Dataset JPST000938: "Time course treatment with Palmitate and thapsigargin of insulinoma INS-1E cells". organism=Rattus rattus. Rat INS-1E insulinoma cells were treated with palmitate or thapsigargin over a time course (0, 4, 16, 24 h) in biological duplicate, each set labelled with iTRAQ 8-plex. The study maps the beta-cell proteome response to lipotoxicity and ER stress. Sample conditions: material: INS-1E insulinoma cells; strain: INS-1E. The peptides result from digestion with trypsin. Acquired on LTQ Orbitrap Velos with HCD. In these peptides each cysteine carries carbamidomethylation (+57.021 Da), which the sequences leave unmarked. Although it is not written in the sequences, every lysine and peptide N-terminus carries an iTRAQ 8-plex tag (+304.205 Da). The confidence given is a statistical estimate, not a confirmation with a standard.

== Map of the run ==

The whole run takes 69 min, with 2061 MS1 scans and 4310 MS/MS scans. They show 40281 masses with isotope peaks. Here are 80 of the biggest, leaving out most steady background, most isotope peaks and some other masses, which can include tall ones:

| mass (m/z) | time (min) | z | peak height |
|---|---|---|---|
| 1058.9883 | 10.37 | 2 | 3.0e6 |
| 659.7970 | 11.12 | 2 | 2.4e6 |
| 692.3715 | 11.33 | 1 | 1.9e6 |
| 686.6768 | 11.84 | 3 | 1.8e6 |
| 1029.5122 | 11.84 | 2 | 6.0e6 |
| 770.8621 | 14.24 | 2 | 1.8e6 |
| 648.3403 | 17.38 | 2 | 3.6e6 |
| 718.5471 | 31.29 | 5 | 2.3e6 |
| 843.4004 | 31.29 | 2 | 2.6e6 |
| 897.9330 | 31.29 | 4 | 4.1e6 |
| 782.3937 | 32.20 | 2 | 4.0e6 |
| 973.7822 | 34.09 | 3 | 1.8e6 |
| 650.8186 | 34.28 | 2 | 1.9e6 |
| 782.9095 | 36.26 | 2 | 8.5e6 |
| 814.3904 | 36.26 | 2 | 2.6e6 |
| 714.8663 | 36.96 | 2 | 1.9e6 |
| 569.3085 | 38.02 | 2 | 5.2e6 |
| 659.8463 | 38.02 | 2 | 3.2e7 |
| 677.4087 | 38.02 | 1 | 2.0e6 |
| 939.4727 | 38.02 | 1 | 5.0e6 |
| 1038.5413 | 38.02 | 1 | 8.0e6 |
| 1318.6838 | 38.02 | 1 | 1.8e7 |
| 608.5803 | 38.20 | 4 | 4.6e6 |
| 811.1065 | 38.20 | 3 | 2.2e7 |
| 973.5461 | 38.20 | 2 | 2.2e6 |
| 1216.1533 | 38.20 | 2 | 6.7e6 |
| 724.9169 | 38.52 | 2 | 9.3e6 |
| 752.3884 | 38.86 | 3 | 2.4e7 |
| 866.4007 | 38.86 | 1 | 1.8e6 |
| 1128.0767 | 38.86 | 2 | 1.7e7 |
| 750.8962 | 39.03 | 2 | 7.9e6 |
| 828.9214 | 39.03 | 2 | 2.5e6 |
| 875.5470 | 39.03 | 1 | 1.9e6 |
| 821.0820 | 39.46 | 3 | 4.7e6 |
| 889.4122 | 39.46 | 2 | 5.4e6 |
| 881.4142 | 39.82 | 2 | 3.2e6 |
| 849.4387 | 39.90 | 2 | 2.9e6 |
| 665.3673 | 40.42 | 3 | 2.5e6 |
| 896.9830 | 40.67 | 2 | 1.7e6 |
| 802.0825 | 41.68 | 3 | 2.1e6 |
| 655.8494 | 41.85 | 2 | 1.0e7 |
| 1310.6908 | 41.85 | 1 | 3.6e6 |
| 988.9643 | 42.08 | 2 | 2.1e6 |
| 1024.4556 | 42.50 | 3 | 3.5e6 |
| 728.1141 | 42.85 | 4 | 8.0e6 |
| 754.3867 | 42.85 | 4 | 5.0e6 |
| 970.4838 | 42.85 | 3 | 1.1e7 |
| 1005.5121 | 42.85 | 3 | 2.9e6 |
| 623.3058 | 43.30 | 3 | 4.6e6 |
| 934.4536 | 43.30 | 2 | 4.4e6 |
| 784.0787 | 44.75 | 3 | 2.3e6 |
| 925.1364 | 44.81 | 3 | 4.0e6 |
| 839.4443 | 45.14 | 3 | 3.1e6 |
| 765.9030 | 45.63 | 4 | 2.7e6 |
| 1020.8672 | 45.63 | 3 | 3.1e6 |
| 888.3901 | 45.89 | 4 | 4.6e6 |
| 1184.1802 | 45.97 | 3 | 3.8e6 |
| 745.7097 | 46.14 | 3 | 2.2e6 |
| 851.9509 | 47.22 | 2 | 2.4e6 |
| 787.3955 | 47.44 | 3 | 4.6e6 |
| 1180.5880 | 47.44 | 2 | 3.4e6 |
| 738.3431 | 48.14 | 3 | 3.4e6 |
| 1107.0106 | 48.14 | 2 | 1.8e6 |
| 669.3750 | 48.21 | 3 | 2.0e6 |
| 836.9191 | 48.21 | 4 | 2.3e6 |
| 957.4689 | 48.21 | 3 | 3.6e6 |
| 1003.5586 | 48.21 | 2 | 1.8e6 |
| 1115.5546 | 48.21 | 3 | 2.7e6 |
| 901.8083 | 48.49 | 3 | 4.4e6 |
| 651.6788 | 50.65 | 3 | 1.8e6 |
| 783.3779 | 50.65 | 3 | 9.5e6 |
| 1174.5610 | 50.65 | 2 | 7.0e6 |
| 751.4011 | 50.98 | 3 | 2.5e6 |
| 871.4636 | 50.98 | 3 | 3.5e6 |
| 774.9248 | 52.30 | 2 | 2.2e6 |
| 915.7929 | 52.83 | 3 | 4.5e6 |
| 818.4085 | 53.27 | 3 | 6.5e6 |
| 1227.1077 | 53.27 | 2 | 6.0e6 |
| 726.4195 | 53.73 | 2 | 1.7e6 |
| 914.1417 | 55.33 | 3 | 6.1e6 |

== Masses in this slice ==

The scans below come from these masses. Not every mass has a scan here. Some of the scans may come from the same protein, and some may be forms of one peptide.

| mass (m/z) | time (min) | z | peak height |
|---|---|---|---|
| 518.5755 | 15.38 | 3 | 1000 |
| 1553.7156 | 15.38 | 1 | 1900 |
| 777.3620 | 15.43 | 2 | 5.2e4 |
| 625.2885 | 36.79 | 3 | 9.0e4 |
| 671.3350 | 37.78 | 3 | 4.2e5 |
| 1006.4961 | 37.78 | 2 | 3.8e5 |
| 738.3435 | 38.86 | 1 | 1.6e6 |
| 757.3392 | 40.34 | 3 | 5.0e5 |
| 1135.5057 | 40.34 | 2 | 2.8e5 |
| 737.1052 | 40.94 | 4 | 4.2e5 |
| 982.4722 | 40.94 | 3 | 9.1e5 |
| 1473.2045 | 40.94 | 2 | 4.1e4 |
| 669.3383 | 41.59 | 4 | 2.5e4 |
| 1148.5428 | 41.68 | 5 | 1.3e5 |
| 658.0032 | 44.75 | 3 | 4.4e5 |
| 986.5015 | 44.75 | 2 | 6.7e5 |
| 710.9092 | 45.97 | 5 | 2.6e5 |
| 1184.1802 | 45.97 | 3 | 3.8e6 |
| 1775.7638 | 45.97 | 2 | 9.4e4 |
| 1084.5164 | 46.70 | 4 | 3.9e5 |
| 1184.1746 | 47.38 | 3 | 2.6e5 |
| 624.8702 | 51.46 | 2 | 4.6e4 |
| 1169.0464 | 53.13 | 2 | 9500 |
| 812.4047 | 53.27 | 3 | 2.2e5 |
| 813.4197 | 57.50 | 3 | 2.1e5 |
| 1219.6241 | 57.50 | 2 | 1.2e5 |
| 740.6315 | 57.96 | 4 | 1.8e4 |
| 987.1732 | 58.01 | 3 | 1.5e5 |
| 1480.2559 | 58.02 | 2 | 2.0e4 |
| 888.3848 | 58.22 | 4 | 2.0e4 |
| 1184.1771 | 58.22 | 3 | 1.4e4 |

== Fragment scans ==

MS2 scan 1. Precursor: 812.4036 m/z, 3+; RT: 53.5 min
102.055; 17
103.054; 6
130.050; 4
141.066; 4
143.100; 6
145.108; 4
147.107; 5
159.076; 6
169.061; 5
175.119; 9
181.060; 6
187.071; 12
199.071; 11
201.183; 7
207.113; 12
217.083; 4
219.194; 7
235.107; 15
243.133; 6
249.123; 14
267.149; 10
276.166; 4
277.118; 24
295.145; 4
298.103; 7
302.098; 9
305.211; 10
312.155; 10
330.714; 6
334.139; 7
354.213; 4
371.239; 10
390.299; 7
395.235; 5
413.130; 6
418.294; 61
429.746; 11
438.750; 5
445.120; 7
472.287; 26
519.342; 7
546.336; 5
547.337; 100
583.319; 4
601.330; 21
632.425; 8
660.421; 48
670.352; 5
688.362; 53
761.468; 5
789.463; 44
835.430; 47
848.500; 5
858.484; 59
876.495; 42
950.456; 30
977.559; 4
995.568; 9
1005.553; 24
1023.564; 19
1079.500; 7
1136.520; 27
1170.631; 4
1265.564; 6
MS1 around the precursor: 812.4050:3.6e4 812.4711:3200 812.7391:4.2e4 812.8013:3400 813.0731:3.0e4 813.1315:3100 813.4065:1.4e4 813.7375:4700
Assignment: IEIESFFEGEDFSETLT[Dehydrated]R - 0.60 or IEIESFFEGEDFSET[Dehydrated]LTR - 0.25 or none of these - 0.15
Assigned peaks (top candidate): 175.119 -> y1; 371.239 -> y3; 472.287 -> y4; 601.330 -> y5; 688.362 -> y6; 835.430 -> y7; 950.456 -> y8; 1079.500 -> y9; 1136.520 -> y10; 1265.564 -> y11; 418.294 -> b1; 547.337 -> b2; 660.421 -> b3; 789.463 -> b4; 876.495 -> b5; 1023.564 -> b6; 1170.631 -> b7; 354.213 -> y3-NH3; 583.319 -> y5-H2O; 670.352 -> y6-H2O; 858.484 -> b5-H2O; 1005.553 -> b6-H2O; 390.299 -> a1; 519.342 -> a2; 632.425 -> a3; 761.468 -> a4; 848.500 -> a5; 995.568 -> a6; 159.076 -> internal EG-CO; 169.061 -> internal EG-H2O; 187.071 -> internal EG; 199.071 -> internal ES-H2O; 207.113 -> internal SF-CO; 217.083 -> internal ES; 235.107 -> internal SF; 243.133 -> internal EI; 249.123 -> internal FE-CO; 267.149 -> internal FF-CO; 277.118 -> internal FE; 295.145 -> internal FF; 302.098 -> internal GED; 334.139 -> internal FEG; 102.055 -> imm E; 305.211 -> cleaved tag

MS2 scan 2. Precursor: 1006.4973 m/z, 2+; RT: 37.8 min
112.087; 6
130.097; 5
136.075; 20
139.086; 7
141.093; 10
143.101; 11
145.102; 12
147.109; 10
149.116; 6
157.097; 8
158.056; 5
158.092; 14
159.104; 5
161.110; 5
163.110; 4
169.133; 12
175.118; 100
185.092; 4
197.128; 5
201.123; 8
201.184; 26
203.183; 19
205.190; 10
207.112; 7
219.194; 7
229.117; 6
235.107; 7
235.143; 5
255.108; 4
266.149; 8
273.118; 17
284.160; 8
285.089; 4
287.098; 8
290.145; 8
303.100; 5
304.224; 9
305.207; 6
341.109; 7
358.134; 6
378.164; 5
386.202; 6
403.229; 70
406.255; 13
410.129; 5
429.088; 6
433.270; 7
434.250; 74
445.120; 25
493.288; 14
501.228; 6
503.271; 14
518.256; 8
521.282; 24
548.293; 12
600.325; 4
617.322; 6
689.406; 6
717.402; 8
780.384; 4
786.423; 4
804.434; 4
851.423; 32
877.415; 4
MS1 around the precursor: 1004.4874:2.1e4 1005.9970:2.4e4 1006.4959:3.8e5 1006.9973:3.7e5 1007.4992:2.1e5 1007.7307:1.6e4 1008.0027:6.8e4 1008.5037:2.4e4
Assignment: ESPVSAGNDAYVDLDR - 0.99
Assigned peaks: 175.118 -> y1; 290.145 -> y2; 403.229 -> y3; 518.256 -> y4; 617.322 -> y5; 780.384 -> y6; 851.423 -> y7; 434.250 -> b1; 521.282 -> b2; 717.402 -> b4; 804.434 -> b5; 158.092 -> y1-NH3; 273.118 -> y2-NH3; 386.202 -> y3-NH3; 501.228 -> y4-NH3; 503.271 -> b2-H2O; 600.325 -> b3-H2O; 786.423 -> b5-H2O; 406.255 -> a1; 493.288 -> a2; 689.406 -> a4; 157.097 -> internal SP-CO; 169.133 -> internal PV-CO; 185.092 -> internal SP; 197.128 -> internal PV; 201.123 -> internal DL-CO; 207.112 -> internal AY-CO; 229.117 -> internal DL; 235.107 -> internal AY; 266.149 -> internal SPV-H2O; 284.160 -> internal SPV; 287.098 -> internal GND; 358.134 -> internal AGND; 378.164 -> internal YVD; 112.087 -> imm R-NH3; 136.075 -> imm Y; 305.207 -> cleaved tag

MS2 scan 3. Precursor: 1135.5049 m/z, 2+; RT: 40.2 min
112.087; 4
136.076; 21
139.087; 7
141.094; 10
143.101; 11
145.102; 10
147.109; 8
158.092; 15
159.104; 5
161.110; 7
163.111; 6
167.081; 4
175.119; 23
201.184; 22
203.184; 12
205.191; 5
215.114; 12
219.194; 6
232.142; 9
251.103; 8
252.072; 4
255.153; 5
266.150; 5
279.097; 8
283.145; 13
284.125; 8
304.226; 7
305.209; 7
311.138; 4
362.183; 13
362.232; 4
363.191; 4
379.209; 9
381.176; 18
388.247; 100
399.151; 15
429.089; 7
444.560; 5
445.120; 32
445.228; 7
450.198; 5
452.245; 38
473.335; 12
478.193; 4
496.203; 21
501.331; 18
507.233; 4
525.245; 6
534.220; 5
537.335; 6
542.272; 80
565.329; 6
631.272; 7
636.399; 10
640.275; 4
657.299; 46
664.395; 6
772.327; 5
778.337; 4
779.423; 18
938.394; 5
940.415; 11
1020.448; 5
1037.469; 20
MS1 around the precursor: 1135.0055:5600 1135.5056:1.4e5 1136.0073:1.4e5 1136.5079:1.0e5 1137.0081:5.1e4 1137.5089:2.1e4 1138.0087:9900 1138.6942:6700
Assignment: M[Oxidation]LYDM[Oxidation]ENPPADDYFGR - 0.99
Assigned peaks: 175.119 -> y1; 232.142 -> y2; 379.209 -> y3; 542.272 -> y4; 657.299 -> y5; 772.327 -> y6; 940.415 -> y8; 1037.469 -> y9; 452.245 -> b1; 565.329 -> b2; 158.092 -> y1-NH3; 215.114 -> y2-NH3; 362.183 -> y3-NH3; 525.245 -> y4-NH3; 640.275 -> y5-NH3; 1020.448 -> y9-NH3; 501.331 -> b2-CH4SO; 664.395 -> b3-CH4SO; 779.423 -> b4-CH4SO; 537.335 -> a2; 266.150 -> internal PPA; 284.125 -> internal PAD; 381.176 -> internal PPAD; 399.151 -> internal PADD; 496.203 -> internal PPADD; 112.087 -> imm R-NH3; 136.076 -> imm Y; 305.209 -> cleaved tag; 363.191 -> y3-NH3+i

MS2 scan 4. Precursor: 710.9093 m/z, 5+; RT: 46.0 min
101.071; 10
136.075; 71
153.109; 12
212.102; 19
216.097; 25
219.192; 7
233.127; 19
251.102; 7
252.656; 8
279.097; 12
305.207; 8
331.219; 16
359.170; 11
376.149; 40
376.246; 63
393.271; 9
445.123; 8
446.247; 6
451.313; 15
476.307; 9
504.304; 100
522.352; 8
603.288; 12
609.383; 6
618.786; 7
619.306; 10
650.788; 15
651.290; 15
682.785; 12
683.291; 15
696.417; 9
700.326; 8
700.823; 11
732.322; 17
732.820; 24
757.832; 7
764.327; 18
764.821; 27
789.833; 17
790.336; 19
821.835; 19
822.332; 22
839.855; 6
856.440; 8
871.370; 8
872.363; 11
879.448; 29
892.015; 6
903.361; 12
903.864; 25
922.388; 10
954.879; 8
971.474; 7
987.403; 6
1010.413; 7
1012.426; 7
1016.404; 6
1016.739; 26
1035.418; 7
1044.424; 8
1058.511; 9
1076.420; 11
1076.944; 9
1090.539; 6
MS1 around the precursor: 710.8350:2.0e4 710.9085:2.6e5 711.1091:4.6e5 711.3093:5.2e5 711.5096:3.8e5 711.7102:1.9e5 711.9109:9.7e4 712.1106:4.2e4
Assignment: AQPYDPNFYDETYDYGGFTM[Oxidation]M[Oxidation]FDDRR - 0.90
Assigned peaks: 331.219 -> y2; 446.247 -> y3; 682.785 -> y11^2; 764.327 -> y12^2; 821.835 -> y13^2; 903.361 -> y14^2; 1016.404 -> y24^3; 376.246 -> b1; 504.304 -> b2; 879.448 -> b5; 1090.539 -> b7; 650.788 -> y11-CH4SO^2; 732.322 -> y12-CH4SO^2; 789.833 -> y13-CH4SO^2; 871.370 -> y14-CH4SO^2; 476.307 -> a2; 359.170 -> internal PNF; 376.149 -> internal PYD; 101.071 -> imm Q; 136.075 -> imm Y; 305.207 -> cleaved tag; 651.290 -> y11-CH4SO^2+i; 683.291 -> y11^2+i; 732.820 -> y12-CH4SO^2+i; 764.821 -> y12^2+i; 790.336 -> y13-CH4SO^2+i; 822.332 -> y13^2+i; 903.864 -> y14^2+i

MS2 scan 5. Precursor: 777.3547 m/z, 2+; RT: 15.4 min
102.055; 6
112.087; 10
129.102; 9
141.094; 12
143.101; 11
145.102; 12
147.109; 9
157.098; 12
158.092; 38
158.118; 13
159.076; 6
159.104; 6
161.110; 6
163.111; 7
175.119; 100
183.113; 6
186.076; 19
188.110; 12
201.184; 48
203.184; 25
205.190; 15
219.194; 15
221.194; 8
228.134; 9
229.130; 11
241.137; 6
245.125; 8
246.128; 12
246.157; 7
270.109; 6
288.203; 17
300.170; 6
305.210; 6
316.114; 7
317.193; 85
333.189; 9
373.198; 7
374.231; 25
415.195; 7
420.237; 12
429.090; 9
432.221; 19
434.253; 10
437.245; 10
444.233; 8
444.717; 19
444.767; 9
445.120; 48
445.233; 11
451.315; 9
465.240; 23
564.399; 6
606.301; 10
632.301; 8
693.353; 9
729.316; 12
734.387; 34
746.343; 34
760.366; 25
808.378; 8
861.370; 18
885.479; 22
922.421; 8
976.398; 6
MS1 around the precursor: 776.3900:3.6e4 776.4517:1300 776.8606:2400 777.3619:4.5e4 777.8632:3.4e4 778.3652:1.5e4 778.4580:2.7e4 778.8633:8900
Assignment: CLDDNAEDAAR - 0.90
Assigned peaks: 175.119 -> y1; 246.157 -> y2; 317.193 -> y3; 432.221 -> y4; 632.301 -> y6; 746.343 -> y7; 861.370 -> y8; 976.398 -> y9; 465.240 -> b1; 693.353 -> b3; 808.378 -> b4; 922.421 -> b5; 158.092 -> y1-NH3; 229.130 -> y2-NH3; 300.170 -> y3-NH3; 415.195 -> y4-NH3; 729.316 -> y7-NH3; 437.245 -> a1; 316.114 -> internal AED; 102.055 -> imm E; 112.087 -> imm R-NH3; 305.210 -> cleaved tag

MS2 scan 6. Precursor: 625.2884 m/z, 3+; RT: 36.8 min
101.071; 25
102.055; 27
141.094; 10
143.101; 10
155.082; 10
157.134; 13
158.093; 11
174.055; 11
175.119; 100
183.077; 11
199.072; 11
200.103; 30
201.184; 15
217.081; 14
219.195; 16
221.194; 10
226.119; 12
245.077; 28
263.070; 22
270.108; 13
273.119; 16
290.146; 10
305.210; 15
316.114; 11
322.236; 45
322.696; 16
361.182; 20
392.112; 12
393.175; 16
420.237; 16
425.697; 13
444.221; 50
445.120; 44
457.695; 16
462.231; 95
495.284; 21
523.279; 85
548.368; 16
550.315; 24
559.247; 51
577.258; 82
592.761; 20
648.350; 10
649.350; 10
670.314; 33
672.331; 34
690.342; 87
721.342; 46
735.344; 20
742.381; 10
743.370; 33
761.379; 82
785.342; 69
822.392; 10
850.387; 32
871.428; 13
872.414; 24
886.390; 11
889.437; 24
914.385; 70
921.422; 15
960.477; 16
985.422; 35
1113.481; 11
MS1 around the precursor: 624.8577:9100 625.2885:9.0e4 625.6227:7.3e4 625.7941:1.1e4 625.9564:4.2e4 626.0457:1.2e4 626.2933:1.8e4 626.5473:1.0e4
Assignment: W[Dioxidation]M[Oxidation]DEAQALDTADR - 0.90
Assigned peaks: 175.119 -> y1; 290.146 -> y2; 361.182 -> y3; 462.231 -> y4; 577.258 -> y5; 690.342 -> y6; 761.379 -> y7; 889.437 -> y8; 960.477 -> y9; 523.279 -> b1; 670.314 -> b2; 785.342 -> b3; 914.385 -> b4; 985.422 -> b5; 1113.481 -> b6; 158.093 -> y1-NH3; 273.119 -> y2-NH3; 444.221 -> y4-H2O; 559.247 -> y5-H2O; 672.331 -> y6-H2O; 743.370 -> y7-H2O; 871.428 -> y8-H2O; 872.414 -> y8-NH3; 721.342 -> b3-CH4SO; 850.387 -> b4-CH4SO; 921.422 -> b5-CH4SO; 495.284 -> a1; 886.390 -> a4; 199.072 -> internal DT-H2O; 200.103 -> internal AQ; 217.081 -> internal DT; 245.077 -> internal DE; 263.070 -> internal M[Oxidation]D; 316.114 -> internal DEA; 392.112 -> internal M[Oxidation]DE; 101.071 -> imm Q; 102.055 -> imm E; 305.210 -> cleaved tag

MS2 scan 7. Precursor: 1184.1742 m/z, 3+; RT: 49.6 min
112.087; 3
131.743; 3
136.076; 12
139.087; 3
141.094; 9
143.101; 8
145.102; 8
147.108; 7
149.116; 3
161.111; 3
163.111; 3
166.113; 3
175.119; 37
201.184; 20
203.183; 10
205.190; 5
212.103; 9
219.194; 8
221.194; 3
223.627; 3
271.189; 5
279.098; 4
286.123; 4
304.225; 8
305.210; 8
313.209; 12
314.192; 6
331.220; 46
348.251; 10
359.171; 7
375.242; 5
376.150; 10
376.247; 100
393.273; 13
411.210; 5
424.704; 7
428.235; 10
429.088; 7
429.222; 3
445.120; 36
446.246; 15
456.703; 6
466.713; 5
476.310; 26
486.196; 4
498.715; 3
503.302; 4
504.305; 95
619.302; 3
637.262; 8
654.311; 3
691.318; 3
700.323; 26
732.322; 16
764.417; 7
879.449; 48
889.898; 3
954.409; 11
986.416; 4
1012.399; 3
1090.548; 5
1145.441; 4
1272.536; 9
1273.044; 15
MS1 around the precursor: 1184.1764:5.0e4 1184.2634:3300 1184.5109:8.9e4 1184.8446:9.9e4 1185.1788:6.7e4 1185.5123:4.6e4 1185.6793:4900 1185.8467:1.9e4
The same neutral mass as scan 4, in a different charge state, but 4 min later. Shared peaks include that scan's b1, b2, b5, b7, y2 and y3.
Assignment: AQPYDPNFYDETYDYGGFTM[Oxidation]M[Oxidation]FDDRR - 0.90
Assigned peaks: 175.119 -> y1; 331.220 -> y2; 166.113 -> y2^2; 446.246 -> y3; 223.627 -> y3^2; 376.247 -> b1; 504.305 -> b2; 764.417 -> b4; 879.449 -> b5; 1090.548 -> b7; 313.209 -> y2-H2O; 314.192 -> y2-NH3; 428.235 -> y3-H2O; 429.222 -> y3-NH3; 691.318 -> y5-NH3; 348.251 -> a1; 476.310 -> a2; 212.103 -> internal PN; 279.098 -> internal YD; 359.171 -> internal PNF; 376.150 -> internal PYD; 637.262 -> internal PNFYD; 112.087 -> imm R-NH3; 136.076 -> imm Y; 305.210 -> cleaved tag

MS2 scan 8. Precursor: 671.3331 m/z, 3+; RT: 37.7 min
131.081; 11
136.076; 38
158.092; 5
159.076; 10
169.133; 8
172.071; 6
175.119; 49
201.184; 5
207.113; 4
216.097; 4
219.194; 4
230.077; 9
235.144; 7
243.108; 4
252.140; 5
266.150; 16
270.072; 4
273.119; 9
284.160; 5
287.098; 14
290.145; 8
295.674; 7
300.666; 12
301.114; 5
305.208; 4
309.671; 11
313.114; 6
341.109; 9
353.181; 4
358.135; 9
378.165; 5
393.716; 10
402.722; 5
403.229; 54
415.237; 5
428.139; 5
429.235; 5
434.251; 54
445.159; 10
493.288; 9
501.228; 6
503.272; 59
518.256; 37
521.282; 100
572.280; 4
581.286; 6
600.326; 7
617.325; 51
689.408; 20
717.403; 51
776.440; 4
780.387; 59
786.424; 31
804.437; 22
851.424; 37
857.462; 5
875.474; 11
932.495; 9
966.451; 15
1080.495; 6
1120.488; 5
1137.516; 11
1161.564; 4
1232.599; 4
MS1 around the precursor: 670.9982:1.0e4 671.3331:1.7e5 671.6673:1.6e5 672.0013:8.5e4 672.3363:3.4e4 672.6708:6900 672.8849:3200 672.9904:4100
The same neutral mass as scan 2, at another charge and at about the same time. The peaks in common include that scan's b5, y1, y2, y3, y4, y5, y6 and y7.
Assignment: ESPVSAGNDAYVDLDR - 0.99
Assigned peaks: 175.119 -> y1; 290.145 -> y2; 403.229 -> y3; 518.256 -> y4; 617.325 -> y5; 780.387 -> y6; 851.424 -> y7; 966.451 -> y8; 1080.495 -> y9; 1137.516 -> y10; 434.251 -> b1; 521.282 -> b2; 717.403 -> b4; 804.437 -> b5; 875.474 -> b6; 932.495 -> b7; 1161.564 -> b9; 1232.599 -> b10; 158.092 -> y1-NH3; 273.119 -> y2-NH3; 501.228 -> y4-NH3; 1120.488 -> y10-NH3; 503.272 -> b2-H2O; 600.326 -> b3-H2O; 786.424 -> b5-H2O; 857.462 -> b6-H2O; 493.288 -> a2; 689.408 -> a4; 776.440 -> a5; 131.081 -> internal SA-CO; 159.076 -> internal SA; 172.071 -> internal GN; 216.097 -> internal SAG; 230.077 -> internal ND; 243.108 -> internal AGN; 266.150 -> internal SPV-H2O; 284.160 -> internal SPV; 287.098 -> internal GND; 301.114 -> internal NDA; 358.135 -> internal AGND; 378.165 -> internal YVD; 136.076 -> imm Y; 305.208 -> cleaved tag

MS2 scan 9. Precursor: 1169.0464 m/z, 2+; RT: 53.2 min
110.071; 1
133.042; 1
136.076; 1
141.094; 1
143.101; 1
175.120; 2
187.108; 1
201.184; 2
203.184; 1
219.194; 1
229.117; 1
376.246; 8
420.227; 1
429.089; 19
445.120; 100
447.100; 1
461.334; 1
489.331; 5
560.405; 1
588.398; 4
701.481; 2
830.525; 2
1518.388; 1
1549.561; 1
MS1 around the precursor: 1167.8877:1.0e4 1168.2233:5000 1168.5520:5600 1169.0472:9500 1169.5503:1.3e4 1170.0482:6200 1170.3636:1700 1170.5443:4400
Assignment: not identified

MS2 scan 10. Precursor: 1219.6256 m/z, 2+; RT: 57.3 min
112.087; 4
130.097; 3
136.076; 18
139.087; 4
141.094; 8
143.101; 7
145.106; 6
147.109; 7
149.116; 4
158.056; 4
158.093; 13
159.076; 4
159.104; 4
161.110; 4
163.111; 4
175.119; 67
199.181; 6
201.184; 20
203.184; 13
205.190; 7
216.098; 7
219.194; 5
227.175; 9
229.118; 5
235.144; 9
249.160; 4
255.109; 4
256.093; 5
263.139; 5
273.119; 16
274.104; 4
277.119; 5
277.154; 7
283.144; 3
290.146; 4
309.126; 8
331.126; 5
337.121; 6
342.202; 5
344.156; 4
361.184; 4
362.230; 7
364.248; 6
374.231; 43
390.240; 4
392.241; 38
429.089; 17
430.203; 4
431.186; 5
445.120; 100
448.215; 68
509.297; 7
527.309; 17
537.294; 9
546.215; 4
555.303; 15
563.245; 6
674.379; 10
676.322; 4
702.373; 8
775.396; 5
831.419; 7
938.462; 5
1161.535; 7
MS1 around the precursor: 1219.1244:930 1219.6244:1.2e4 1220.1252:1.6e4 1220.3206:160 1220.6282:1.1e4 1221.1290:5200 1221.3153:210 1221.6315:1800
Assignment: SYFENTDILIYVIDSADR - 0.99
Assigned peaks: 175.119 -> y1; 290.146 -> y2; 361.184 -> y3; 448.215 -> y4; 563.245 -> y5; 676.322 -> y6; 775.396 -> y7; 938.462 -> y8; 392.241 -> b1; 555.303 -> b2; 702.373 -> b3; 831.419 -> b4; 1161.535 -> b7; 158.093 -> y1-NH3; 273.119 -> y2-NH3; 344.156 -> y3-NH3; 430.203 -> y4-H2O; 431.186 -> y4-NH3; 546.215 -> y5-NH3; 537.294 -> b2-H2O; 364.248 -> a1; 527.309 -> a2; 674.379 -> a3; 159.076 -> internal SA; 199.181 -> internal IL-CO; 216.098 -> internal NT; 227.175 -> internal IL; 229.118 -> internal DI; 235.144 -> internal YV-CO; 249.160 -> internal IY-CO; 256.093 -> internal DSA-H2O; 263.139 -> internal YV; 274.104 -> internal DSA; 277.119 -> internal FE; 277.154 -> internal IY; 331.126 -> internal NTD; 342.202 -> internal DIL; 390.240 -> internal LIY; 112.087 -> imm R-NH3; 136.076 -> imm Y

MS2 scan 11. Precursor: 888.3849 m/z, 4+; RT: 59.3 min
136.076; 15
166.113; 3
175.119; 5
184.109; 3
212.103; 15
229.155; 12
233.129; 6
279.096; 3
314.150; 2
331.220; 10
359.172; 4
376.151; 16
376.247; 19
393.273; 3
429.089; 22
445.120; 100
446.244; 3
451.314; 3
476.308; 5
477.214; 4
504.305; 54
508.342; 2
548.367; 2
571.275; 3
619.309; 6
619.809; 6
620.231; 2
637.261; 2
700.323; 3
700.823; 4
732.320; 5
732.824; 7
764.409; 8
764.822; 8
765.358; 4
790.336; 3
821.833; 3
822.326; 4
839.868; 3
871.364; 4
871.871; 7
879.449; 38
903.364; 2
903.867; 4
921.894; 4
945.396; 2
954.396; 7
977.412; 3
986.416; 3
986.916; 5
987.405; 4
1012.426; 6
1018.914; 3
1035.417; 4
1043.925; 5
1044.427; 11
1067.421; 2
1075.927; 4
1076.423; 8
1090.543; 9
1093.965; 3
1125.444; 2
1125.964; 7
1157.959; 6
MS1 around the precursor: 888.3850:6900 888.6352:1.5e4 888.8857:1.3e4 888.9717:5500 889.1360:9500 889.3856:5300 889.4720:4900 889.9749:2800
Same neutral mass as scan 4, in a different charge state, but 13 min later. The peaks in common include that scan's b1, b2, b5, b7, y2, y3, y13^2 and y14^2.
Assignment: AQPYDPNFYDETYDYGGFTM[Oxidation]M[Oxidation]FDDRR - 0.90
Assigned peaks: 175.119 -> y1; 331.220 -> y2; 166.113 -> y2^2; 446.244 -> y3; 821.833 -> y13^2; 903.364 -> y14^2; 1075.927 -> y17^2; 376.247 -> b1; 504.305 -> b2; 764.409 -> b4; 879.449 -> b5; 1090.543 -> b7; 871.364 -> y14-CH4SO^2; 1043.925 -> y17-CH4SO^2; 1067.421 -> y17-NH3^2; 476.308 -> a2; 359.172 -> internal PNF; 376.151 -> internal PYD; 637.261 -> internal PNFYD; 136.076 -> imm Y; 822.326 -> y13^2+i; 871.871 -> y14-CH4SO^2+i; 903.867 -> y14^2+i; 1044.427 -> y17-CH4SO^2+i; 1076.423 -> y17^2+i

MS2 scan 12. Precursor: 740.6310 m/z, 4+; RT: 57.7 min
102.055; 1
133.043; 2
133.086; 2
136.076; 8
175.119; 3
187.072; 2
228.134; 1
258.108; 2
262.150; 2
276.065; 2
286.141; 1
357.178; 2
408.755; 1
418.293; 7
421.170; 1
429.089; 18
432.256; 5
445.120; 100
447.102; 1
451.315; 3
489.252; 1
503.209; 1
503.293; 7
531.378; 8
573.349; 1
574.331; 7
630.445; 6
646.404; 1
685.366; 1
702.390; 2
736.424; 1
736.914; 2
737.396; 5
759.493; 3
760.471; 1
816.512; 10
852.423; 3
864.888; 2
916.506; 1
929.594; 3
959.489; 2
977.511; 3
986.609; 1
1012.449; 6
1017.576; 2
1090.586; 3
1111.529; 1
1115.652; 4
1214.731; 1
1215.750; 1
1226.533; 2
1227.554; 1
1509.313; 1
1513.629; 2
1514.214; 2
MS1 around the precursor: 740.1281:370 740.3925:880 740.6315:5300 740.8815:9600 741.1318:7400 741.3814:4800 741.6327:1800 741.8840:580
Assignment: ILVEGIGEVQEYVDVCDYAAGLSR - 0.99
Assigned peaks: 175.119 -> y1; 262.150 -> y2; 432.256 -> y4; 503.293 -> y5; 574.331 -> y6; 737.396 -> y7; 852.423 -> y8; 1012.449 -> y9; 1111.529 -> y10; 1226.533 -> y11; 418.293 -> b1; 531.378 -> b2; 630.445 -> b3; 759.493 -> b4; 816.512 -> b5; 929.594 -> b6; 986.609 -> b7; 1115.652 -> b8; 1214.731 -> b9; 864.888 -> y15-NH3^2; 228.134 -> internal GIG; 286.141 -> internal VEG; 357.178 -> internal EVQ; 421.170 -> internal QEY; 102.055 -> imm E; 133.043 -> imm C(cam); 136.076 -> imm Y; 1215.750 -> b9+i; 1227.554 -> y11+i

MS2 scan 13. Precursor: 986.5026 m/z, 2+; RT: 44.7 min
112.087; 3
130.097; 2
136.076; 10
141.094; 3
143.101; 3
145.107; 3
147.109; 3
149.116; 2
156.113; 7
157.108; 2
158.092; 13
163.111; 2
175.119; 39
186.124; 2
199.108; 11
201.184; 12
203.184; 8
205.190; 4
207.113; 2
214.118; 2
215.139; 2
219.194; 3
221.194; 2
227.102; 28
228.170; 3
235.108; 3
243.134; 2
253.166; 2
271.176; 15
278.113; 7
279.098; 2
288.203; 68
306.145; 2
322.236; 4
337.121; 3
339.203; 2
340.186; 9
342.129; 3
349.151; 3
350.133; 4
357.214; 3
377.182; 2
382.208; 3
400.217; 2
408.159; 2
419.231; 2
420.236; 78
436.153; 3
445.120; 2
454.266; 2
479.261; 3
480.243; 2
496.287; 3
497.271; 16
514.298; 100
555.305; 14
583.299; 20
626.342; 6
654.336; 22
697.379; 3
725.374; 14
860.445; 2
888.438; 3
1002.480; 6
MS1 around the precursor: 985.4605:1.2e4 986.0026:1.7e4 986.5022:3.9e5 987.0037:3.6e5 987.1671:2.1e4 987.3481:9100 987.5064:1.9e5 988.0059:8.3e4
Assignment: DYAAYNVLEDPELR - 0.99
Assigned peaks: 175.119 -> y1; 288.203 -> y2; 514.298 -> y4; 420.236 -> b1; 583.299 -> b2; 654.336 -> b3; 725.374 -> b4; 888.438 -> b5; 1002.480 -> b6; 157.108 -> y1-H2O; 158.092 -> y1-NH3; 271.176 -> y2-NH3; 400.217 -> y3-NH3; 496.287 -> y4-H2O; 497.271 -> y4-NH3; 555.305 -> a2; 626.342 -> a3; 697.379 -> a4; 860.445 -> a5; 186.124 -> internal NV-CO; 199.108 -> internal PE-CO; 207.113 -> internal YA-CO; 214.118 -> internal NV; 215.139 -> internal LE-CO; 227.102 -> internal PE; 235.108 -> internal YA; 243.134 -> internal LE; 278.113 -> internal YN; 306.145 -> internal YAA; 340.186 -> internal PEL; 342.129 -> internal EDP; 349.151 -> internal AYN; 377.182 -> internal YNV; 112.087 -> imm R-NH3; 136.076 -> imm Y

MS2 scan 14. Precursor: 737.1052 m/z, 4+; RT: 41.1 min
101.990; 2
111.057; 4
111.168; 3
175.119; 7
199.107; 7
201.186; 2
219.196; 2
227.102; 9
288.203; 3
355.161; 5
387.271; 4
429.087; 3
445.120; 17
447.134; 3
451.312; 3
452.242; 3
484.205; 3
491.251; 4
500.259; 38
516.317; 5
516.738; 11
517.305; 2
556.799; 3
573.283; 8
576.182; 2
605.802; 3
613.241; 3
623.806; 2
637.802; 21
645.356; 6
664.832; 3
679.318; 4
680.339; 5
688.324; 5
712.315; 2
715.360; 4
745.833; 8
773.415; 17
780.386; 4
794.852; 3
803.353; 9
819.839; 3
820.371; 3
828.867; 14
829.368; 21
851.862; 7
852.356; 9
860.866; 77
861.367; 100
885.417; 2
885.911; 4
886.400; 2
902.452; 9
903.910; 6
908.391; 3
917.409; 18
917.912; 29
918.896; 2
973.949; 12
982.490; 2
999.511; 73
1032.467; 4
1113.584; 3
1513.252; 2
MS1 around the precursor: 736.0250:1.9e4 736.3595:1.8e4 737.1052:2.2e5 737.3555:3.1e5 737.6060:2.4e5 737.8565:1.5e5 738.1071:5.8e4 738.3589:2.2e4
Assignment: M[Oxidation]AEQHDLETDDDLLPEQEEVIR - 0.99
Assigned peaks: 175.119 -> y1; 288.203 -> y2; 387.271 -> y3; 516.317 -> y4; 645.356 -> y5; 773.415 -> y6; 902.452 -> y7; 999.511 -> y8; 500.259 -> y8^2; 556.799 -> y9^2; 452.242 -> b1; 780.386 -> b4; 1032.467 -> b6; 516.738 -> b6^2; 573.283 -> b7^2; 637.802 -> b8^2; 688.324 -> b9^2; 745.833 -> b10^2; 803.353 -> b11^2; 860.866 -> b12^2; 917.409 -> b13^2; 973.949 -> b14^2; 982.490 -> y8-NH3; 491.251 -> y8-H2O^2; 679.318 -> b9-H2O^2; 851.862 -> b12-H2O^2; 852.356 -> b12-NH3^2; 199.107 -> internal PE-CO; 227.102 -> internal PE; 355.161 -> internal PEQ; 447.134 -> internal TDDD; 484.205 -> internal PEQE; 613.241 -> internal PEQEE; 712.315 -> internal PEQEEV; 861.367 -> b12^2+i; 917.912 -> b13^2+i

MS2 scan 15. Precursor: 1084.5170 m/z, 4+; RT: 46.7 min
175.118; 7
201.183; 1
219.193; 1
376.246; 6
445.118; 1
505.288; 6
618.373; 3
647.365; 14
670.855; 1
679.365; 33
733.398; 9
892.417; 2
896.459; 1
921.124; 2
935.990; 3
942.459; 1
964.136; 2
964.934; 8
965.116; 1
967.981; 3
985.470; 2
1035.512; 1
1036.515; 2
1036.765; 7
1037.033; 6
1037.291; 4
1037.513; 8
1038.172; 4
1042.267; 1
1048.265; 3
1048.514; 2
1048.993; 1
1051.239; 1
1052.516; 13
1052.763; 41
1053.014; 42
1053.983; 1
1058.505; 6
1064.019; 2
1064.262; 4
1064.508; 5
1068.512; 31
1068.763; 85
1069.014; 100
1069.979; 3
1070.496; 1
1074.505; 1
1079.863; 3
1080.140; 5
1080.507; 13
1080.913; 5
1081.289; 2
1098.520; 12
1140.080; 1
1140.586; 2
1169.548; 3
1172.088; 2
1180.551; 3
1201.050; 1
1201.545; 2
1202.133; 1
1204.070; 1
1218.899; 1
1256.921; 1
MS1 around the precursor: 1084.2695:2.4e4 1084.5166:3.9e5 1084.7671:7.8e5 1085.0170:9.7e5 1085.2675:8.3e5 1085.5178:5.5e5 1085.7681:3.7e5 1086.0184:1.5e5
Assignment: AEIDYSDAPDEFRDPLMDTLM[Dioxidation]TDPVRLPSGTIM[Oxidation]DR - 0.20 or AEIDYSDAPDEFRDPLM[Dioxidation]DTLMTDPVRLPSGTIM[Oxidation]DR - 0.15 or none of these - 0.65
Assigned peaks (top candidate): 175.118 -> y1; 892.417 -> y8; 679.365 -> y12^2; 1204.070 -> y21^2; 942.459 -> y24^3; 985.470 -> y25^3; 1079.863 -> y28^3; 1201.545 -> y31^3; 376.246 -> b1; 505.288 -> b2; 618.373 -> b3; 733.398 -> b4; 896.459 -> b5; 1098.520 -> b7; 1169.548 -> b8; 964.934 -> b14^2; 647.365 -> y12-CH4SO^2; 670.855 -> y12-NH3^2; 1172.088 -> y21-CH4SO^2; 1080.507 -> b7-H2O; 1068.512 -> prec-CH4SO^4; 1068.763 -> prec-CH4SO^4+i; 1069.014 -> prec-CH4SO^4+2i

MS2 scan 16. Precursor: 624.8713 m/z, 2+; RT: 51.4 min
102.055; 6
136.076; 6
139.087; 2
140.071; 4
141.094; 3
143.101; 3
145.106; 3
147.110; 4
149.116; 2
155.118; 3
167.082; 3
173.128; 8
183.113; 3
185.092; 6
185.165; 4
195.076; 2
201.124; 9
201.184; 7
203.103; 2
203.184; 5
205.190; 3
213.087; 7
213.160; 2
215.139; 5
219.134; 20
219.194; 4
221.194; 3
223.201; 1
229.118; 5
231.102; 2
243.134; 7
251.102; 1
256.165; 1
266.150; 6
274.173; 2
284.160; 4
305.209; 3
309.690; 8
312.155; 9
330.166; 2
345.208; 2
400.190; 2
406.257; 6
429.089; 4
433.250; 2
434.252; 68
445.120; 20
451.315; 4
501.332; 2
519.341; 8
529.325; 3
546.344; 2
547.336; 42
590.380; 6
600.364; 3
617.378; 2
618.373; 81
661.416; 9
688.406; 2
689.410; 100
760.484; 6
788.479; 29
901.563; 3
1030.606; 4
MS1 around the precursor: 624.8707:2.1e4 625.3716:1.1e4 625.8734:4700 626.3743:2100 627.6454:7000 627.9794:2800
Assignment: EIAAVIETV - 0.99
Assigned peaks: 219.134 -> y2; 434.252 -> b1; 547.336 -> b2; 618.373 -> b3; 689.410 -> b4; 788.479 -> b5; 901.563 -> b6; 1030.606 -> b7; 201.124 -> y2-H2O; 330.166 -> y3-H2O; 529.325 -> b2-H2O; 600.364 -> b3-H2O; 406.257 -> a1; 519.341 -> a2; 590.380 -> a3; 661.416 -> a4; 760.484 -> a5; 185.165 -> internal VI-CO; 213.160 -> internal VI; 215.139 -> internal IE-CO; 243.134 -> internal IE; 256.165 -> internal IAA; 102.055 -> imm E; 305.209 -> cleaved tag

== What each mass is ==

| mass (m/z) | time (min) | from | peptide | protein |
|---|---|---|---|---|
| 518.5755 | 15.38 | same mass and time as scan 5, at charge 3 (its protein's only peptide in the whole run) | CLDDNAEDAAR | Coa6 (rests on one peptide) |
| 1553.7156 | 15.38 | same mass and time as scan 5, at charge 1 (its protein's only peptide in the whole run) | CLDDNAEDAAR | Coa6 (rests on one peptide) |
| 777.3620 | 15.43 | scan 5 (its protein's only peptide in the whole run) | CLDDNAEDAAR | Coa6 (rests on one peptide) |
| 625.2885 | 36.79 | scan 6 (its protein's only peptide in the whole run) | W[Dioxidation]M[Oxidation]DEAQALDTADR | Naa15 (rests on one peptide) |
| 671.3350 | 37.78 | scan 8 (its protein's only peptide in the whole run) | ESPVSAGNDAYVDLDR | Hook3 (rests on one peptide) |
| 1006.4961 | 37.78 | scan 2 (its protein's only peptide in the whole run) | ESPVSAGNDAYVDLDR | Hook3 (rests on one peptide) |
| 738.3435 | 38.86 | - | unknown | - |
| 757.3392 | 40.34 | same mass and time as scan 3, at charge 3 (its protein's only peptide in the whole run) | M[Oxidation]LYDM[Oxidation]ENPPADDYFGR | Lpp (rests on one peptide) |
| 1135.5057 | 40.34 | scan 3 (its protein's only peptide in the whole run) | M[Oxidation]LYDM[Oxidation]ENPPADDYFGR | Lpp (rests on one peptide) |
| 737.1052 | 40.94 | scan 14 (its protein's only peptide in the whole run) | M[Oxidation]AEQHDLETDDDLLPEQEEVIR | Ecpas (rests on one peptide) |
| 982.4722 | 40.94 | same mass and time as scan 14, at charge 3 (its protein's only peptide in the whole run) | M[Oxidation]AEQHDLETDDDLLPEQEEVIR | Ecpas (rests on one peptide) |
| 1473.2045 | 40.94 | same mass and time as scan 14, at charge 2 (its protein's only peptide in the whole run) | M[Oxidation]AEQHDLETDDDLLPEQEEVIR | Ecpas (rests on one peptide) |
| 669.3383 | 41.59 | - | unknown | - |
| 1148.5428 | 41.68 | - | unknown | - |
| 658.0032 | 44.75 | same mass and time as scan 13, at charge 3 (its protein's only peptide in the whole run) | DYAAYNVLEDPELR | Glrx5 (rests on one peptide) |
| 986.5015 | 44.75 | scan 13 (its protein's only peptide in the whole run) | DYAAYNVLEDPELR | Glrx5 (rests on one peptide) |
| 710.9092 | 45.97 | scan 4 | AQPYDPNFYDETYDYGGFTM[Oxidation]M[Oxidation]FDDRR | Hnrnpk |
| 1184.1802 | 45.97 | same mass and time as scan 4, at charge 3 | AQPYDPNFYDETYDYGGFTM[Oxidation]M[Oxidation]FDDRR | Hnrnpk |
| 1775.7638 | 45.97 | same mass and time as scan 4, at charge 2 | AQPYDPNFYDETYDYGGFTM[Oxidation]M[Oxidation]FDDRR | Hnrnpk |
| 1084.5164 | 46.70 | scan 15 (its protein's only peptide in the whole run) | AEIDYSDAPDEFRDPLMDTLM[Dioxidation]TDPVRLPSGTIM[Oxidation]DR (only a guess) | Ube4b, if the peptide is right (rests on one peptide) |
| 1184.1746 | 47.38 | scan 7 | AQPYDPNFYDETYDYGGFTM[Oxidation]M[Oxidation]FDDRR | Hnrnpk |
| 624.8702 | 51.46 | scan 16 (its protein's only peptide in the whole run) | EIAAVIETV | Commd6 (rests on one peptide) |
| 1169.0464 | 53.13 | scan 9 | unknown | - |
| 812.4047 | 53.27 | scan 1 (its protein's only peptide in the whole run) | IEIESFFEGEDFSETLT[Dehydrated]R (uncertain) | Hspa5, if the peptide is right (rests on one peptide) |
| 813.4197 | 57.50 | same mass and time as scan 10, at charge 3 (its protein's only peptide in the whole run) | SYFENTDILIYVIDSADR | Arl3 (rests on one peptide) |
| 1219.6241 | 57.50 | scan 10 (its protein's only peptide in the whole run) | SYFENTDILIYVIDSADR | Arl3 (rests on one peptide) |
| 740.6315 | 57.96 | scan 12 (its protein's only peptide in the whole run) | ILVEGIGEVQEYVDVCDYAAGLSR | Aldh7a1 (rests on one peptide) |
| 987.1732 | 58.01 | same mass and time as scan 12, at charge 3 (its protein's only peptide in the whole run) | ILVEGIGEVQEYVDVCDYAAGLSR | Aldh7a1 (rests on one peptide) |
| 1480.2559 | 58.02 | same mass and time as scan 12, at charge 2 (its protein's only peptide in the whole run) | ILVEGIGEVQEYVDVCDYAAGLSR | Aldh7a1 (rests on one peptide) |
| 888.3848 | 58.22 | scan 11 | AQPYDPNFYDETYDYGGFTM[Oxidation]M[Oxidation]FDDRR | Hnrnpk |
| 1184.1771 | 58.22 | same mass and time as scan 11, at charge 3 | AQPYDPNFYDETYDYGGFTM[Oxidation]M[Oxidation]FDDRR | Hnrnpk |